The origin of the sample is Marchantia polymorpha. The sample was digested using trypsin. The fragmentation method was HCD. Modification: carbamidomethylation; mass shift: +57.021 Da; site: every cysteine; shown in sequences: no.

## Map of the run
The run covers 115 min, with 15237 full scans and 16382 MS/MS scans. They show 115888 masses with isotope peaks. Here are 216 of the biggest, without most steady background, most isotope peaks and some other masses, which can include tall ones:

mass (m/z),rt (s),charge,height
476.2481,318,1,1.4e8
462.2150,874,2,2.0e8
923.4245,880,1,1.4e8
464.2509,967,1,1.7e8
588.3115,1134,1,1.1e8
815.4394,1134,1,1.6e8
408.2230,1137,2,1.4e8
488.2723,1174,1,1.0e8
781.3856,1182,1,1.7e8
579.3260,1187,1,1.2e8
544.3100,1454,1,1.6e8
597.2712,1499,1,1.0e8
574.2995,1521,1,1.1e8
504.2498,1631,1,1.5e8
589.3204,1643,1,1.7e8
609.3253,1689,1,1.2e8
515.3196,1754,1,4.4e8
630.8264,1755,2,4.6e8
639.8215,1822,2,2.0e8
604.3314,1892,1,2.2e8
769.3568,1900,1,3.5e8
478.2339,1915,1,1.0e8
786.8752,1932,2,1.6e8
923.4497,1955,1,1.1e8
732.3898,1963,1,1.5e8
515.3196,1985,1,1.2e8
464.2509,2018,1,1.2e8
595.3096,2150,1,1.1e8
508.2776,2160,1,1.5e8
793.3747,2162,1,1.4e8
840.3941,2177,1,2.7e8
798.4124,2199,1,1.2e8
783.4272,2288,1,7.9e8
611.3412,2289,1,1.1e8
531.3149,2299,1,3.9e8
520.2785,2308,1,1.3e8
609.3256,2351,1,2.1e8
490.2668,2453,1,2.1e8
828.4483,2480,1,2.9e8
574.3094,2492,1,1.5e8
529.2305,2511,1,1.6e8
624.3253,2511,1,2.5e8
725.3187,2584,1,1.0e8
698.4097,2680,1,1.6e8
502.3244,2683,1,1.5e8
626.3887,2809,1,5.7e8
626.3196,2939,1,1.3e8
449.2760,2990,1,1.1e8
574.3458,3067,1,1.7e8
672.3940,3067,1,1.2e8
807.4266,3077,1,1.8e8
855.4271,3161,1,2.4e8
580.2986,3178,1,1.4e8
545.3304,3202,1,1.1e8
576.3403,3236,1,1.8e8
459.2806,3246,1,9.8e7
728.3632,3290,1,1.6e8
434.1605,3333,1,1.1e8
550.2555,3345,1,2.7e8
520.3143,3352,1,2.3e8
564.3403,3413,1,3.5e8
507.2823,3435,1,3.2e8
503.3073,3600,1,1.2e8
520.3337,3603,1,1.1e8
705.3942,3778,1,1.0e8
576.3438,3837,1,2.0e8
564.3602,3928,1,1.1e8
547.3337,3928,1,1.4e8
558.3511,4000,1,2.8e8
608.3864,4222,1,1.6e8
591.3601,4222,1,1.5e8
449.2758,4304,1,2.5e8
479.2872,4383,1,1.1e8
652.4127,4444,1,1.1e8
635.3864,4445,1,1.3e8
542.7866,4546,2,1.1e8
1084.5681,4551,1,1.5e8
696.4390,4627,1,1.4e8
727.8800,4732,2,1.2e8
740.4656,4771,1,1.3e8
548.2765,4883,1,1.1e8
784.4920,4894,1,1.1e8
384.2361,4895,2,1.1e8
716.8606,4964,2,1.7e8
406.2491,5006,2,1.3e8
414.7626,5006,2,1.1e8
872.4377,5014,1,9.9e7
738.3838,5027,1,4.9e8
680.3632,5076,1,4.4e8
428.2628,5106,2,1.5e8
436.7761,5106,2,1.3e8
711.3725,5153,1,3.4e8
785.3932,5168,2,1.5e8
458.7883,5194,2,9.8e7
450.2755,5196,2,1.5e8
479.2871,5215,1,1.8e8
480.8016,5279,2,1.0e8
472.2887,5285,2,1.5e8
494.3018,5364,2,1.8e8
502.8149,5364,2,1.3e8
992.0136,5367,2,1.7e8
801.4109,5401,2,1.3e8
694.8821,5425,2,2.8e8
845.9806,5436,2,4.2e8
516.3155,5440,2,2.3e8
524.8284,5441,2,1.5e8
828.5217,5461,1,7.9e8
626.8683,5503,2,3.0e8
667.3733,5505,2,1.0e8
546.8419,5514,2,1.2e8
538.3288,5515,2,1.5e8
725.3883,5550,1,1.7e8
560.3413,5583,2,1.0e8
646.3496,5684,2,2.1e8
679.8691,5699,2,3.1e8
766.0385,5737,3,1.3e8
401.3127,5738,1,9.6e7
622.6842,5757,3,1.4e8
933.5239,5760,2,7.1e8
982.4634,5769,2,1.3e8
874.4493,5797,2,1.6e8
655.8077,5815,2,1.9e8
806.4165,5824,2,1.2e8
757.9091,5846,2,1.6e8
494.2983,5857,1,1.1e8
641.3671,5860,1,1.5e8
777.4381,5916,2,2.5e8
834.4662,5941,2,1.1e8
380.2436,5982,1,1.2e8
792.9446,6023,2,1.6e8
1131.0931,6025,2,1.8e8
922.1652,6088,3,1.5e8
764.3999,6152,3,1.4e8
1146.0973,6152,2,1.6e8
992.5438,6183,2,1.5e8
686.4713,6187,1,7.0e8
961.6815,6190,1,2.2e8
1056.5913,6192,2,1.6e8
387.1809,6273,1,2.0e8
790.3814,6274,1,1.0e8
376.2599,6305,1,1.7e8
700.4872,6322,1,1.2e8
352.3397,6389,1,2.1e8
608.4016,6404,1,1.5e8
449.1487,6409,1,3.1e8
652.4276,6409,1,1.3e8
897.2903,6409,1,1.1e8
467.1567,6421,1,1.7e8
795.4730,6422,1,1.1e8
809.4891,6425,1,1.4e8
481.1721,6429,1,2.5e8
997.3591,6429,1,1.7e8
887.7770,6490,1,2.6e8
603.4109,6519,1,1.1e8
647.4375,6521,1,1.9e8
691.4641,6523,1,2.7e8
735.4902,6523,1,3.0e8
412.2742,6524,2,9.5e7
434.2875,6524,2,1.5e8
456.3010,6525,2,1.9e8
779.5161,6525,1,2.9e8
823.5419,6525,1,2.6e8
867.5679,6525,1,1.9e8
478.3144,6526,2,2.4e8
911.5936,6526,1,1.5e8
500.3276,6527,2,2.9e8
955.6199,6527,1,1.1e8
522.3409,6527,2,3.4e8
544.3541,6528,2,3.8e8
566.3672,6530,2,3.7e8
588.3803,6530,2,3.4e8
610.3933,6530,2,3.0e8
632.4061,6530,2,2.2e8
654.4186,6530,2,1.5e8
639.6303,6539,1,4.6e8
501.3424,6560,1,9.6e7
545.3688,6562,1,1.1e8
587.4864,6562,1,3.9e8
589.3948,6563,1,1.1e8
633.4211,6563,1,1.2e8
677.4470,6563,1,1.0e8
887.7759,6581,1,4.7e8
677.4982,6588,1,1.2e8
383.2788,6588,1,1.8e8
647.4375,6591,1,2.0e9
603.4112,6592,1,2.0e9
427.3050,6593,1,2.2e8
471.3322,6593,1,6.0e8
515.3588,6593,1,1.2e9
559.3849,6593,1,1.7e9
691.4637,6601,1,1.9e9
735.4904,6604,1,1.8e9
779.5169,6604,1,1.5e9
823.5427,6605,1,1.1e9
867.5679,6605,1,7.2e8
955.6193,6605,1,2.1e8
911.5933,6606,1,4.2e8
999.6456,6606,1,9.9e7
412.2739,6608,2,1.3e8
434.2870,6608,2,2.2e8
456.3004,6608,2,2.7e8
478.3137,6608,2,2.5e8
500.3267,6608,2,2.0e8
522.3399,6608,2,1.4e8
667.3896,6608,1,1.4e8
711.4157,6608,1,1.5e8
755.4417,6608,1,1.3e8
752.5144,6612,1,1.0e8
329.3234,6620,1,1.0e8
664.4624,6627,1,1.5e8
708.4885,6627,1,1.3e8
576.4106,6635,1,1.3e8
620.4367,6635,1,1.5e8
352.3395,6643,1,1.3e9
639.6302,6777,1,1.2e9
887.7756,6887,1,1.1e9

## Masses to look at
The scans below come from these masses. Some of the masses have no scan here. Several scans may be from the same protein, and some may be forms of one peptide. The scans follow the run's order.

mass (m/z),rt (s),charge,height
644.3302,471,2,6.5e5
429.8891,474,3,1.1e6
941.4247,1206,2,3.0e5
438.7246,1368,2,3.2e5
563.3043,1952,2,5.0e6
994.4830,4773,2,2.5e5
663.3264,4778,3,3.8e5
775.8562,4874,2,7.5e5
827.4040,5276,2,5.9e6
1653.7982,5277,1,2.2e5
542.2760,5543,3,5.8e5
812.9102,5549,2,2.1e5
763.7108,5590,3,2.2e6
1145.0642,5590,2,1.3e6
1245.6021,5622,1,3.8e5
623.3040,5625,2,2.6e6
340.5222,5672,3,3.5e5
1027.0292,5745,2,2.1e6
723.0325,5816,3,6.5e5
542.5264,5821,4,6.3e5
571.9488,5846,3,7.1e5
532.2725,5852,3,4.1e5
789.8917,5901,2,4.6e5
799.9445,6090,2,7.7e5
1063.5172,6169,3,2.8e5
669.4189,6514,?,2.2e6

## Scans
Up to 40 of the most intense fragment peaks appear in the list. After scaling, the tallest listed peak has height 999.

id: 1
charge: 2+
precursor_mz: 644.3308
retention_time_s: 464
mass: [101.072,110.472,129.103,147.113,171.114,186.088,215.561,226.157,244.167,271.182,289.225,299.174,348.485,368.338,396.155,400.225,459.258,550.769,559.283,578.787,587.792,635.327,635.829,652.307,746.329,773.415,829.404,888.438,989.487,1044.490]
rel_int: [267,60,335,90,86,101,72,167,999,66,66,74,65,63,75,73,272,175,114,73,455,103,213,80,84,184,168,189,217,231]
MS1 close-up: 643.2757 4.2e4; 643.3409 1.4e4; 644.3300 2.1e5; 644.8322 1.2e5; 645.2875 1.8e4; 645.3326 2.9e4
Ranking:
  IGQTDKADSQPK (confidence 99%)
Identified fragments: imm(Q) 101.072 | y1-H2O 129.103 | y1 147.113 | b2 171.114 | internal GQ 186.088 | y2-H2O 226.157 | y2 244.167 | a3 271.182 | b3 299.174 | b4 400.225 | y4 459.258 | y10-NH3^2+ 550.769 | y10^2+ 559.283 | y11-H2O^2+ 578.787 | y11^2+ 587.792 | p-H2O^2+ 635.327 | p-NH3^2+ 635.829 | y7 773.415 | b8 829.404 | y8 888.438 | y9 989.487 | b10 1044.490

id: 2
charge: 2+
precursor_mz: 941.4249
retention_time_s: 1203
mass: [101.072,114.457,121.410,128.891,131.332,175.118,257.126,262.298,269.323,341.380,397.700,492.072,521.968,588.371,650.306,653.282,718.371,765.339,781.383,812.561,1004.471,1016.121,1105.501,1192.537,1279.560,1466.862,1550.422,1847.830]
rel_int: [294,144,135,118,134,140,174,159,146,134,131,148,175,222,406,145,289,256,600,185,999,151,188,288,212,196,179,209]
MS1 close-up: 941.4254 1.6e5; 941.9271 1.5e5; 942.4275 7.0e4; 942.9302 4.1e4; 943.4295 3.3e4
Ranking:
  AGQTSGTSSTPAADGTTTDR (confidence 90%)
Identified fragments: a2 101.072 | y1 175.118 | b3 257.126 | y6 650.306 | y7 765.339 | y10 1004.471 | y11 1105.501 | y12 1192.537 | y13 1279.560

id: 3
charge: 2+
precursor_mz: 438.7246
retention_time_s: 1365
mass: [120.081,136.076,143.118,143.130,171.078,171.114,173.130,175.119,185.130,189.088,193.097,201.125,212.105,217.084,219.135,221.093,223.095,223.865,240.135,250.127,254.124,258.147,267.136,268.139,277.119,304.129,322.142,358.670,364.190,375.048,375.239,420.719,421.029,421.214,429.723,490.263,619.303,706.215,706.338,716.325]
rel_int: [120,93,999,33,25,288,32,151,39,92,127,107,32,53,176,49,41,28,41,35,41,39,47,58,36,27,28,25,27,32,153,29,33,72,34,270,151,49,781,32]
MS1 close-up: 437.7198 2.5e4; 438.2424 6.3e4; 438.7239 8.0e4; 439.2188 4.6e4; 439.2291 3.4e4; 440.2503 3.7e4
Ranking:
  GLSEDTVR (confidence 99%)
Identified fragments: a2 143.118 | b2 171.114 | internal LS-CO 173.130 | y1 175.119 | internal SE-CO 189.088 | internal LS 201.125 | internal SE 217.084 | b3-H2O 240.135 | b3 258.147 | y3 375.239 | p-H2O^2+ 429.723 | y4 490.263 | y5 619.303 | y6 706.338

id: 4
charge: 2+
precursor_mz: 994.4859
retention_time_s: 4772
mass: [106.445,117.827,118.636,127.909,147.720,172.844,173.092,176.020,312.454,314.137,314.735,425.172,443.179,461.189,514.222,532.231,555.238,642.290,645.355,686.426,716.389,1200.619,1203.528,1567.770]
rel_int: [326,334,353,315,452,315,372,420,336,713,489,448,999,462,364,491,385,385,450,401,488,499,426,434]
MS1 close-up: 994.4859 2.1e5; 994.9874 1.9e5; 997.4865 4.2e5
Ranking:
  [+42.0106]-STTEAQQADLNAAAADLQK (confidence 90%)
Identified fragments: b3-H2O 314.137 | b4-H2O 443.179 | b4 461.189 | b5-H2O 514.222 | b5 532.231 | y6 645.355 | y7 716.389 | y12 1200.619

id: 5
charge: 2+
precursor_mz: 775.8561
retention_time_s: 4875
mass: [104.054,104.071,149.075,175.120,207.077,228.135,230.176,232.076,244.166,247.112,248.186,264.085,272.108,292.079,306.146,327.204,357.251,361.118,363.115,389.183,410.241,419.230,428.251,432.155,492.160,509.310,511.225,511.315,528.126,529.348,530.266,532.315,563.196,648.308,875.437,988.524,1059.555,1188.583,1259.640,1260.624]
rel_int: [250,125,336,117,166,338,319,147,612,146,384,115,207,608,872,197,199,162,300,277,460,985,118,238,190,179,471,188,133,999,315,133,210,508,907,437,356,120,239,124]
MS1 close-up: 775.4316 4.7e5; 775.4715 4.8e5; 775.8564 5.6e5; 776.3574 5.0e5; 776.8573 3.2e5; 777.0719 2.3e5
Ranking:
  MCAEAIVQGSGNGTR (confidence 99%)
Identified fragments: imm(M) 104.054 | y1 175.120 | a2 264.085 | b2 292.079 | internal CAE 361.118 | b3 363.115 | internal CAEA 432.155 | b4 492.160 | b5 563.196 | y7 648.308 | y9 875.437 | y10 988.524 | y11 1059.555 | y13 1259.640

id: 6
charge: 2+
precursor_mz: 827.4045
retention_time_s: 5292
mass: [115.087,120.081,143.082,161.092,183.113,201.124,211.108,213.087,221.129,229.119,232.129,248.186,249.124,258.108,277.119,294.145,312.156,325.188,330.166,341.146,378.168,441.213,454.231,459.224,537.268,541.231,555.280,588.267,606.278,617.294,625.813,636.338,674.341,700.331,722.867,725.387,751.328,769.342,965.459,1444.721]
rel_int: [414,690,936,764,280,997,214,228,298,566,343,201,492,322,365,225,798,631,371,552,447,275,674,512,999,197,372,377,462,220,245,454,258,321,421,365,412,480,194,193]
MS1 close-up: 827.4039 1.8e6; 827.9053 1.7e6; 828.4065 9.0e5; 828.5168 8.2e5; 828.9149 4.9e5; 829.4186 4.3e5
Ranking:
  EVTFEYPVQETVAAA (confidence 99%)
Identified fragments: imm(F) 120.081 | y2-H2O 143.082 | y2 161.092 | a2 201.124 | b2-H2O 211.108 | internal TF-CO 221.129 | b2 229.119 | y3 232.129 | internal TF 249.124 | internal QE 258.108 | internal FE 277.119 | b3-H2O 312.156 | internal PVQ 325.188 | b3 330.166 | internal TFE 378.168 | internal PVQE 454.231 | b4-H2O 459.224 | internal TFEY 541.231 | internal PVQET 555.280 | b5-H2O 588.267 | b5 606.278 | b6-H2O 751.328 | b6 769.342 | b8 965.459

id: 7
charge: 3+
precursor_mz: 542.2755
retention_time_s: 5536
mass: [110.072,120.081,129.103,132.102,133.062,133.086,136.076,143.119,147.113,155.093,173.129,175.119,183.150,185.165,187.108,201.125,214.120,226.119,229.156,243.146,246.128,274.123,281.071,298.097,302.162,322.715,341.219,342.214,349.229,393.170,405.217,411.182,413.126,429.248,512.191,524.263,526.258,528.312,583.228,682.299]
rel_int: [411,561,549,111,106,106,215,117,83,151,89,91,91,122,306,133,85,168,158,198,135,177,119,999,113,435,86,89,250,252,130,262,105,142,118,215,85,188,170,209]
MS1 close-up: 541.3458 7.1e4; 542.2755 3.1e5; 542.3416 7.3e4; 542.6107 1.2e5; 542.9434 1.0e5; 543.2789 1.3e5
Ranking:
  CDHVAVGTGTVVNKPA (confidence 90%)
Identified fragments: imm(H) 110.072 | y2 187.108 | internal VNK 342.214 | b3 413.126 | y4 429.248 | b4 512.191 | y5 528.312 | b5 583.228 | b6 682.299

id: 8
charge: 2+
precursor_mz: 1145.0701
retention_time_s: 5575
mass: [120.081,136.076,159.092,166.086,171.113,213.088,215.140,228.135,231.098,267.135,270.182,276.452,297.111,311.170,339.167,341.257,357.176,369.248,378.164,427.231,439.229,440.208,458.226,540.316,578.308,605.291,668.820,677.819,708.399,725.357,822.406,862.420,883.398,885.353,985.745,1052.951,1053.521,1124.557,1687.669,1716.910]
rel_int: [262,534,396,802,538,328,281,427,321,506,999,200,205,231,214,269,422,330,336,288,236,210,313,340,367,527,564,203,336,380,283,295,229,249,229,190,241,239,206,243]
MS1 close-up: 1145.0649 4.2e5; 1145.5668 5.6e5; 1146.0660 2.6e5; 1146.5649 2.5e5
Ranking:
  VAVVGGGPAGGCAAETLAQGGIETF (confidence 90%)
Identified fragments: imm(F) 120.081 | y1 166.086 | b2 171.113 | internal ET-H2O 213.088 | internal TL 215.140 | internal GGI 228.135 | internal ET 231.098 | y2 267.135 | b3 270.182 | a4 341.257 | internal GGIE 357.176 | b4 369.248 | y3-H2O 378.164 | b7 540.316 | y6-H2O 605.291 | b9 708.399 | y8 822.406 | b13 1053.521 | b14 1124.557

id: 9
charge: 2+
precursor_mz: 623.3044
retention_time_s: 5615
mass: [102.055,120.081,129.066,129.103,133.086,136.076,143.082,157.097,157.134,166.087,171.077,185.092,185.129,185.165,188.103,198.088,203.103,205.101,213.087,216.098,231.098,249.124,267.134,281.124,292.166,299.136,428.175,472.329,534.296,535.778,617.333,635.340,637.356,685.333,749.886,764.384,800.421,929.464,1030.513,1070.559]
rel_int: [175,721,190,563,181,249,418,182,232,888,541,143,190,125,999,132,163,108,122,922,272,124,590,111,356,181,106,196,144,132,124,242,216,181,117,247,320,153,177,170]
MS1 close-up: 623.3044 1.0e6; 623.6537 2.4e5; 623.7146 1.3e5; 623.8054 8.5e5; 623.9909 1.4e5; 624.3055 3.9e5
Ranking:
  NTTEYKLETF (confidence 99%)
Identified fragments: imm(E) 102.055 | imm(F) 120.081 | imm(Y) 136.076 | y1 166.087 | internal TT-H2O 185.092 | a2 188.103 | b2-H2O 198.088 | internal TT 203.103 | internal TE-H2O 213.087 | b2 216.098 | internal TE 231.098 | y2-H2O 249.124 | y2 267.134 | internal YK 292.166 | b3-H2O 299.136 | b4-H2O 428.175 | internal EYKL 534.296 | y5 637.356 | y6 800.421 | y7 929.464 | y8 1030.513

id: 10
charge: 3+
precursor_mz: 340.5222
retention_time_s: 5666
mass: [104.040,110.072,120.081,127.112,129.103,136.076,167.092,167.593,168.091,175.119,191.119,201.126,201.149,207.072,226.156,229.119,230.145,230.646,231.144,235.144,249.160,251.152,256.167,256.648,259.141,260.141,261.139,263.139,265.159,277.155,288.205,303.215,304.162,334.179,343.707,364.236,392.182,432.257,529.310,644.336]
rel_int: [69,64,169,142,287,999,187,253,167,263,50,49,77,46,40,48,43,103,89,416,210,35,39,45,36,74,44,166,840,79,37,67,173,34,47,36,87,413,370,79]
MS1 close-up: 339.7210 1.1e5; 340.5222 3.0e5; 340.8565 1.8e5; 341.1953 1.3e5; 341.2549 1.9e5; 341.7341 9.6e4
Ranking:
  VYLDPKER (confidence 99%)
Identified fragments: imm(Y) 136.076 | y1 175.119 | internal LD-CO 201.126 | internal PK 226.156 | internal LD 229.119 | a2 235.144 | internal YL-CO 249.160 | y4-NH3^2+ 256.648 | b2 263.139 | y4^2+ 265.159 | internal YL 277.155 | y2 304.162 | internal YLD 392.182 | y3 432.257 | y4 529.310 | y5 644.336

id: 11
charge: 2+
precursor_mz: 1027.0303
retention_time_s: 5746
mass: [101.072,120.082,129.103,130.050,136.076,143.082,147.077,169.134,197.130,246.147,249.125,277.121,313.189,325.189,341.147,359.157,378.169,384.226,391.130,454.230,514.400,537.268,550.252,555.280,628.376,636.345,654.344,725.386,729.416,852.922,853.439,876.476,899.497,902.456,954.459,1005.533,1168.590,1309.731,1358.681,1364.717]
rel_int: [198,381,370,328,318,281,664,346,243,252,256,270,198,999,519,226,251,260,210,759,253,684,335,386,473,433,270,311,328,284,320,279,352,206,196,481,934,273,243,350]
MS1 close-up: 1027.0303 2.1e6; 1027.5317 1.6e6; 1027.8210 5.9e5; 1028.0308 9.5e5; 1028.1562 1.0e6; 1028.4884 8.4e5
Relative to scan 6, this peptide measures about 399.25 Da heavier. Shifted by that mass: scan 6's b2 to 628.376 (b6 here), b3 to 729.416 (b7 here), b5 to 1005.533 (b9 here), b6 to 1168.590 (b10 here), b8 to 1364.717 (b12 here).
Ranking:
  LTGKEVTFEYPVQETVAAA (confidence 90%)
Identified fragments: imm(Q) 101.072 | imm(F) 120.082 | imm(Y) 136.076 | y2-H2O 143.082 | b2-H2O 197.130 | y4-H2O 313.189 | internal PVQ 325.189 | internal QET-H2O 341.147 | internal QET 359.157 | internal TFE 378.169 | internal PVQE 454.230 | internal PVQET 555.280 | b6 628.376 | internal PVQETV 654.344 | b7 729.416 | b15-H2O^2+ 852.922 | b8 876.476 | b16-H2O^2+ 902.456 | b9 1005.533 | b10 1168.590 | b12 1364.717

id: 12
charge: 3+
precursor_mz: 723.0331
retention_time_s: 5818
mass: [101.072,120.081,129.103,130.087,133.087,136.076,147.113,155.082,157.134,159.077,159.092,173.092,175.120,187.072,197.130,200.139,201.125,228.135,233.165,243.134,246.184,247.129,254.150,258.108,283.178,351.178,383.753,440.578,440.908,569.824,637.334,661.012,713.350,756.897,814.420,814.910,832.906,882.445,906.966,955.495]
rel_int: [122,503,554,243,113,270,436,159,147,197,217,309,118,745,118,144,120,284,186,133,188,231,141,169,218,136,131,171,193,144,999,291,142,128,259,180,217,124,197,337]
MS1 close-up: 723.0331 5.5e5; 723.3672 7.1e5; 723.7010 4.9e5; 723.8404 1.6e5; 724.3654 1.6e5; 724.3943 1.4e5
Ranking:
  DAAPGKDGSDAAVMDRPPAVVK (confidence 90%)
Identified fragments: y1-H2O 129.103 | y1-NH3 130.087 | y1 147.113 | a2 159.077 | b2 187.072 | y2 246.184 | b3 258.108 | internal PGK 283.178 | y7^2+ 383.753 | y19^3+ 637.334 | y20^3+ 661.012 | y15^2+ 756.897 | y16^2+ 814.420 | y18^2+ 906.966 | y19^2+ 955.495

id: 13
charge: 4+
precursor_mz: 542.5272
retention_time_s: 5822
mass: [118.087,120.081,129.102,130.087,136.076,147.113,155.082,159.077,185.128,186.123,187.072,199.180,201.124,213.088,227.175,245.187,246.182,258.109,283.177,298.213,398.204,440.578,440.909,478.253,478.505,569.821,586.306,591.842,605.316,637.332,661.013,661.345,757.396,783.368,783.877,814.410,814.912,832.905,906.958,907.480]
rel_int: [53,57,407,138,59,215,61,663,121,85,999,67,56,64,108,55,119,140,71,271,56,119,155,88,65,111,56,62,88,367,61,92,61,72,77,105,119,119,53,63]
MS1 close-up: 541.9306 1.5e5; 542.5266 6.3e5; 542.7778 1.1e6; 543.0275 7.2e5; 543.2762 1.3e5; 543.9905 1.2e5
The same neutral mass as scan 12, in a different charge state and at about the same time. Recurring here: scan 12's b2, b3, y1, y2, y16^2+, y19^3+ and y20^3+.
Ranking:
  DAAPGKDGSDAAVMDRPPAVVK (confidence 90%)
Identified fragments: y1-H2O 129.102 | y1-NH3 130.087 | y1 147.113 | internal PG 155.082 | a2 159.077 | internal GK 186.123 | b2 187.072 | y2 246.182 | b3 258.109 | internal PGK 283.177 | internal PGKD 398.204 | y19^4+ 478.253 | y19^4+ isotope 478.505 | y11^2+ 591.842 | y19^3+ 637.332 | y20^3+ 661.013 | y20^3+ isotope 661.345 | y16^2+ 814.410 | y16^2+ isotope 814.912

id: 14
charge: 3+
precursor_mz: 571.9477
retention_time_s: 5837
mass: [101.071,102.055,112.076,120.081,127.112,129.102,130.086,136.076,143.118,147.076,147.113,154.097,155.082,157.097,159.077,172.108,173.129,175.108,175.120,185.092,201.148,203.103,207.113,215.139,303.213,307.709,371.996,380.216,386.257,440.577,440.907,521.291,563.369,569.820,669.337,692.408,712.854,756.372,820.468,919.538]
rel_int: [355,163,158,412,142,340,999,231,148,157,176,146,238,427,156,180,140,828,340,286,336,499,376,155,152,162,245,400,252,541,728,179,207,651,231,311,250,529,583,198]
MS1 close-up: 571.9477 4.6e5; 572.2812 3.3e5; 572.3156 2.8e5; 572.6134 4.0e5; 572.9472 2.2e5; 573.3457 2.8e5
Ranking:
  TTSSSDDTVQEFLKR (confidence 99%)
Identified fragments: imm(Q) 101.071 | imm(E) 102.055 | imm(F) 120.081 | a2 175.108 | y1 175.120 | b2-H2O 185.092 | b2 203.103 | y2 303.213 | y4 563.369 | y11^2+ 669.337 | y5 692.408 | y12^2+ 712.854 | y13^2+ 756.372 | y6 820.468 | y7 919.538

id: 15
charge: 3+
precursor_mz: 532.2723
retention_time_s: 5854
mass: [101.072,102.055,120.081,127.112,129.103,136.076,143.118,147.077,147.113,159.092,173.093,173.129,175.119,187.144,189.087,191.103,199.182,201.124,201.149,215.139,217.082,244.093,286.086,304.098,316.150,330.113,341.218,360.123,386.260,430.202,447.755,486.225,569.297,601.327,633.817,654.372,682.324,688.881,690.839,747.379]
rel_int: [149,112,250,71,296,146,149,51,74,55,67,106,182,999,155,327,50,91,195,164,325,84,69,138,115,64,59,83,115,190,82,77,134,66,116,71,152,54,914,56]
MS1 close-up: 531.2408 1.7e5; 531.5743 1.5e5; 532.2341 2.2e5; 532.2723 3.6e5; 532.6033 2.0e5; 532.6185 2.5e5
Ranking:
  TLNENEYIGMVRR (confidence 99%)
Identified fragments: imm(E) 102.055 | imm(Y) 136.076 | y1 175.119 | a2 187.144 | b2 215.139 | internal NE 244.093 | y7^2+ 447.755 | y9^2+ 569.297 | y5-NH3 601.327 | y10^2+ 633.817 | y11-NH3^2+ 682.324 | y11^2+ 690.839 | y12^2+ 747.379

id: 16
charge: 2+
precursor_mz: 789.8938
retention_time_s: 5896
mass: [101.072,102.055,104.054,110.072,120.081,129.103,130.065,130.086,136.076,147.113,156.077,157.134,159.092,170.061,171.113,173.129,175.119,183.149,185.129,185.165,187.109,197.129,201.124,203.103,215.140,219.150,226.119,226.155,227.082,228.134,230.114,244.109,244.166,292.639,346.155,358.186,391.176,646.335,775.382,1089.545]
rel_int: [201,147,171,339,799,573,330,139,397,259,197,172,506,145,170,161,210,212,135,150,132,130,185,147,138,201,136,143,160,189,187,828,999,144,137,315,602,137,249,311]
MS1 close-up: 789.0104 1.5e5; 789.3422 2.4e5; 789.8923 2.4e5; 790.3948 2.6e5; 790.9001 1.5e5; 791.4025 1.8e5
Ranking:
  WGFVSNIESDSIPK (confidence 99%)
Identified fragments: imm(E) 102.055 | imm(F) 120.081 | y1-H2O 129.103 | y1-NH3 130.086 | y1 147.113 | imm(W) 159.092 | internal SI-CO 173.129 | internal VS 187.109 | internal SI 201.124 | y2-H2O 226.155 | internal NI 228.134 | b2 244.109 | y2 244.166 | b3 391.176 | y6 646.335 | y7 775.382 | y10 1089.545

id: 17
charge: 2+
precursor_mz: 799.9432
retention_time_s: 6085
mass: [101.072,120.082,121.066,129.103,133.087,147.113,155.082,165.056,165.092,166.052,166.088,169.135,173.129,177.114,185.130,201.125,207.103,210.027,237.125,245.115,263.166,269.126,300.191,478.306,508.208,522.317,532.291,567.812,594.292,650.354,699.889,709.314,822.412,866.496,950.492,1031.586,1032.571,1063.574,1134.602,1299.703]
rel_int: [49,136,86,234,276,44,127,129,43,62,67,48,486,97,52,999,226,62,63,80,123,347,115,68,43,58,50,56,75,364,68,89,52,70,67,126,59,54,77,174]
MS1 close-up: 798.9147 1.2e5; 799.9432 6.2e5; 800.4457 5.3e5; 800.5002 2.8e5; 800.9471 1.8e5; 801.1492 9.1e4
Ranking:
  TVVPGNPLDDIKLAF (confidence 90%)
Identified fragments: imm(F) 120.082 | internal PG 155.082 | y1 166.088 | a2 173.129 | internal LA 185.130 | b2 201.125 | y2 237.125 | internal PGN 269.126 | b3 300.191 | y4 478.306 | internal PGNPLD 594.292 | y12^2+ 650.354 | y13^2+ 699.889 | y9 1031.586 | y12 1299.703

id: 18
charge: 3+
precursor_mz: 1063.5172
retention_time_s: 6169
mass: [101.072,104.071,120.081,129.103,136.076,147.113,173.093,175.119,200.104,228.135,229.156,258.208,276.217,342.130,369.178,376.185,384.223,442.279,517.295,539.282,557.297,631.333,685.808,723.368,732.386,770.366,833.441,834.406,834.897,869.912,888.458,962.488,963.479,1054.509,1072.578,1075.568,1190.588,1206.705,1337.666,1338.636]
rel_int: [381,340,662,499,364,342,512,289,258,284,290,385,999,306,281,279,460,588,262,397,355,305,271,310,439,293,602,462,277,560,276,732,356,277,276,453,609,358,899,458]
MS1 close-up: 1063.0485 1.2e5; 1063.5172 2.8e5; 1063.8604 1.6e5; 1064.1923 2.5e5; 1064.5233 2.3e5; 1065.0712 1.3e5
Ranking:
  EKGLEPDEVEENVAQALFDLETTNQELK (confidence 90%)
Identified fragments: imm(Q) 101.072 | imm(F) 120.081 | y1-H2O 129.103 | y1 147.113 | internal AQ 200.104 | internal EPD 342.130 | b7-H2O^2+ 376.185 | internal AQAL 384.223 | y4 517.295 | b5-H2O 539.282 | b5 557.297 | y5 631.333 | y6 732.386 | b14^2+ 770.366 | y7 833.441 | b15^2+ 834.406 | b16^2+ 869.912 | y8 962.488 | y9 1075.568 | y10 1190.588 | y11 1337.666

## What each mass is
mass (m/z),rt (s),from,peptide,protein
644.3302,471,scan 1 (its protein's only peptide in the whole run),IGQTDKADSQPK,Uncharacterized protein (A0A176WEB0) (rests on one peptide)
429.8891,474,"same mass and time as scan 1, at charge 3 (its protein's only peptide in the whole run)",IGQTDKADSQPK,Uncharacterized protein (A0A176WEB0) (rests on one peptide)
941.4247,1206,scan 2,AGQTSGTSSTPAADGTTTDR,Uncharacterized protein (A0A176WA71)
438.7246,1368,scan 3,GLSEDTVR,Uncharacterized protein (A0A176VHK2)
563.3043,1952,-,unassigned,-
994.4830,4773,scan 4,[+42.0106]-STTEAQQADLNAAAADLQK,Uncharacterized protein (A0A176WA71)
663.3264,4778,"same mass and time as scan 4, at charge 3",[+42.0106]-STTEAQQADLNAAAADLQK,Uncharacterized protein (A0A176WA71)
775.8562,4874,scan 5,MCAEAIVQGSGNGTR,"Geranylgeranyl diphosphate reductase, chloroplastic (A0AAF6BBV5)"
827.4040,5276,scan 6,EVTFEYPVQETVAAA,40S ribosomal protein S7 (A0A176VMJ0)
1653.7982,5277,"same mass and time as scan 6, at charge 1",EVTFEYPVQETVAAA,40S ribosomal protein S7 (A0A176VMJ0)
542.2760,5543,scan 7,CDHVAVGTGTVVNKPA,"Geranylgeranyl diphosphate reductase, chloroplastic (A0AAF6BBV5)"
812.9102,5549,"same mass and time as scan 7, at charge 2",CDHVAVGTGTVVNKPA,"Geranylgeranyl diphosphate reductase, chloroplastic (A0AAF6BBV5)"
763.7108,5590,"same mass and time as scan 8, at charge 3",VAVVGGGPAGGCAAETLAQGGIETF,"Geranylgeranyl diphosphate reductase, chloroplastic (A0AAF6BBV5)"
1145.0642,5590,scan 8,VAVVGGGPAGGCAAETLAQGGIETF,"Geranylgeranyl diphosphate reductase, chloroplastic (A0AAF6BBV5)"
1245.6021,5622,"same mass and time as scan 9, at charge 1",NTTEYKLETF,40S ribosomal protein S7 (A0A176VMJ0)
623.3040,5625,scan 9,NTTEYKLETF,40S ribosomal protein S7 (A0A176VMJ0)
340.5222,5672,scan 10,VYLDPKER,40S ribosomal protein S7 (A0A176VMJ0)
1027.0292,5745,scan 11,LTGKEVTFEYPVQETVAAA,40S ribosomal protein S7 (A0A176VMJ0)
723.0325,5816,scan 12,DAAPGKDGSDAAVMDRPPAVVK,Uncharacterized protein (A0A176VHK2)
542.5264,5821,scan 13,DAAPGKDGSDAAVMDRPPAVVK,Uncharacterized protein (A0A176VHK2)
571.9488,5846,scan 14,TTSSSDDTVQEFLKR,Uncharacterized protein (A0A176VHK2)
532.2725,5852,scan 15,TLNENEYIGMVRR,"Geranylgeranyl diphosphate reductase, chloroplastic (A0AAF6BBV5)"
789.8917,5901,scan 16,WGFVSNIESDSIPK,Uncharacterized protein (A0A176VHK2)
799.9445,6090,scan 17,TVVPGNPLDDIKLAF,"Geranylgeranyl diphosphate reductase, chloroplastic (A0AAF6BBV5)"
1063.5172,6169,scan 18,EKGLEPDEVEENVAQALFDLETTNQELK,40S ribosomal protein S7 (A0A176VMJ0)
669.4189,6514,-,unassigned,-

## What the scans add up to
- Scans 2 and 4: 2 peptides of Uncharacterized protein (AXG93_773s1690, A0A176WA71). These scans cover residues 2-20 and 115-134 of its 310 residues.
- Scans 3, 12, 13, 14 and 16: 4 peptides of Uncharacterized protein (AXG93_1130s1460, A0A176VHK2). These scans cover residues 80-116 and 120-141 of its 583 residues.
- Scans 5, 7, 8, 15 and 17: 5 peptides of Geranylgeranyl diphosphate reductase, chloroplastic (Mp_4g20130, A0AAF6BBV5). These scans cover residues 119-143, 196-208, 331-346, 415-429 and 492-506 of its 527 residues.
- Scans 6, 9, 10, 11 and 18: 5 peptides of 40S ribosomal protein S7 (AXG93_1175s1600, A0A176VMJ0). These scans cover residues 536-563, 678-695 and 702-720 of its 720 residues.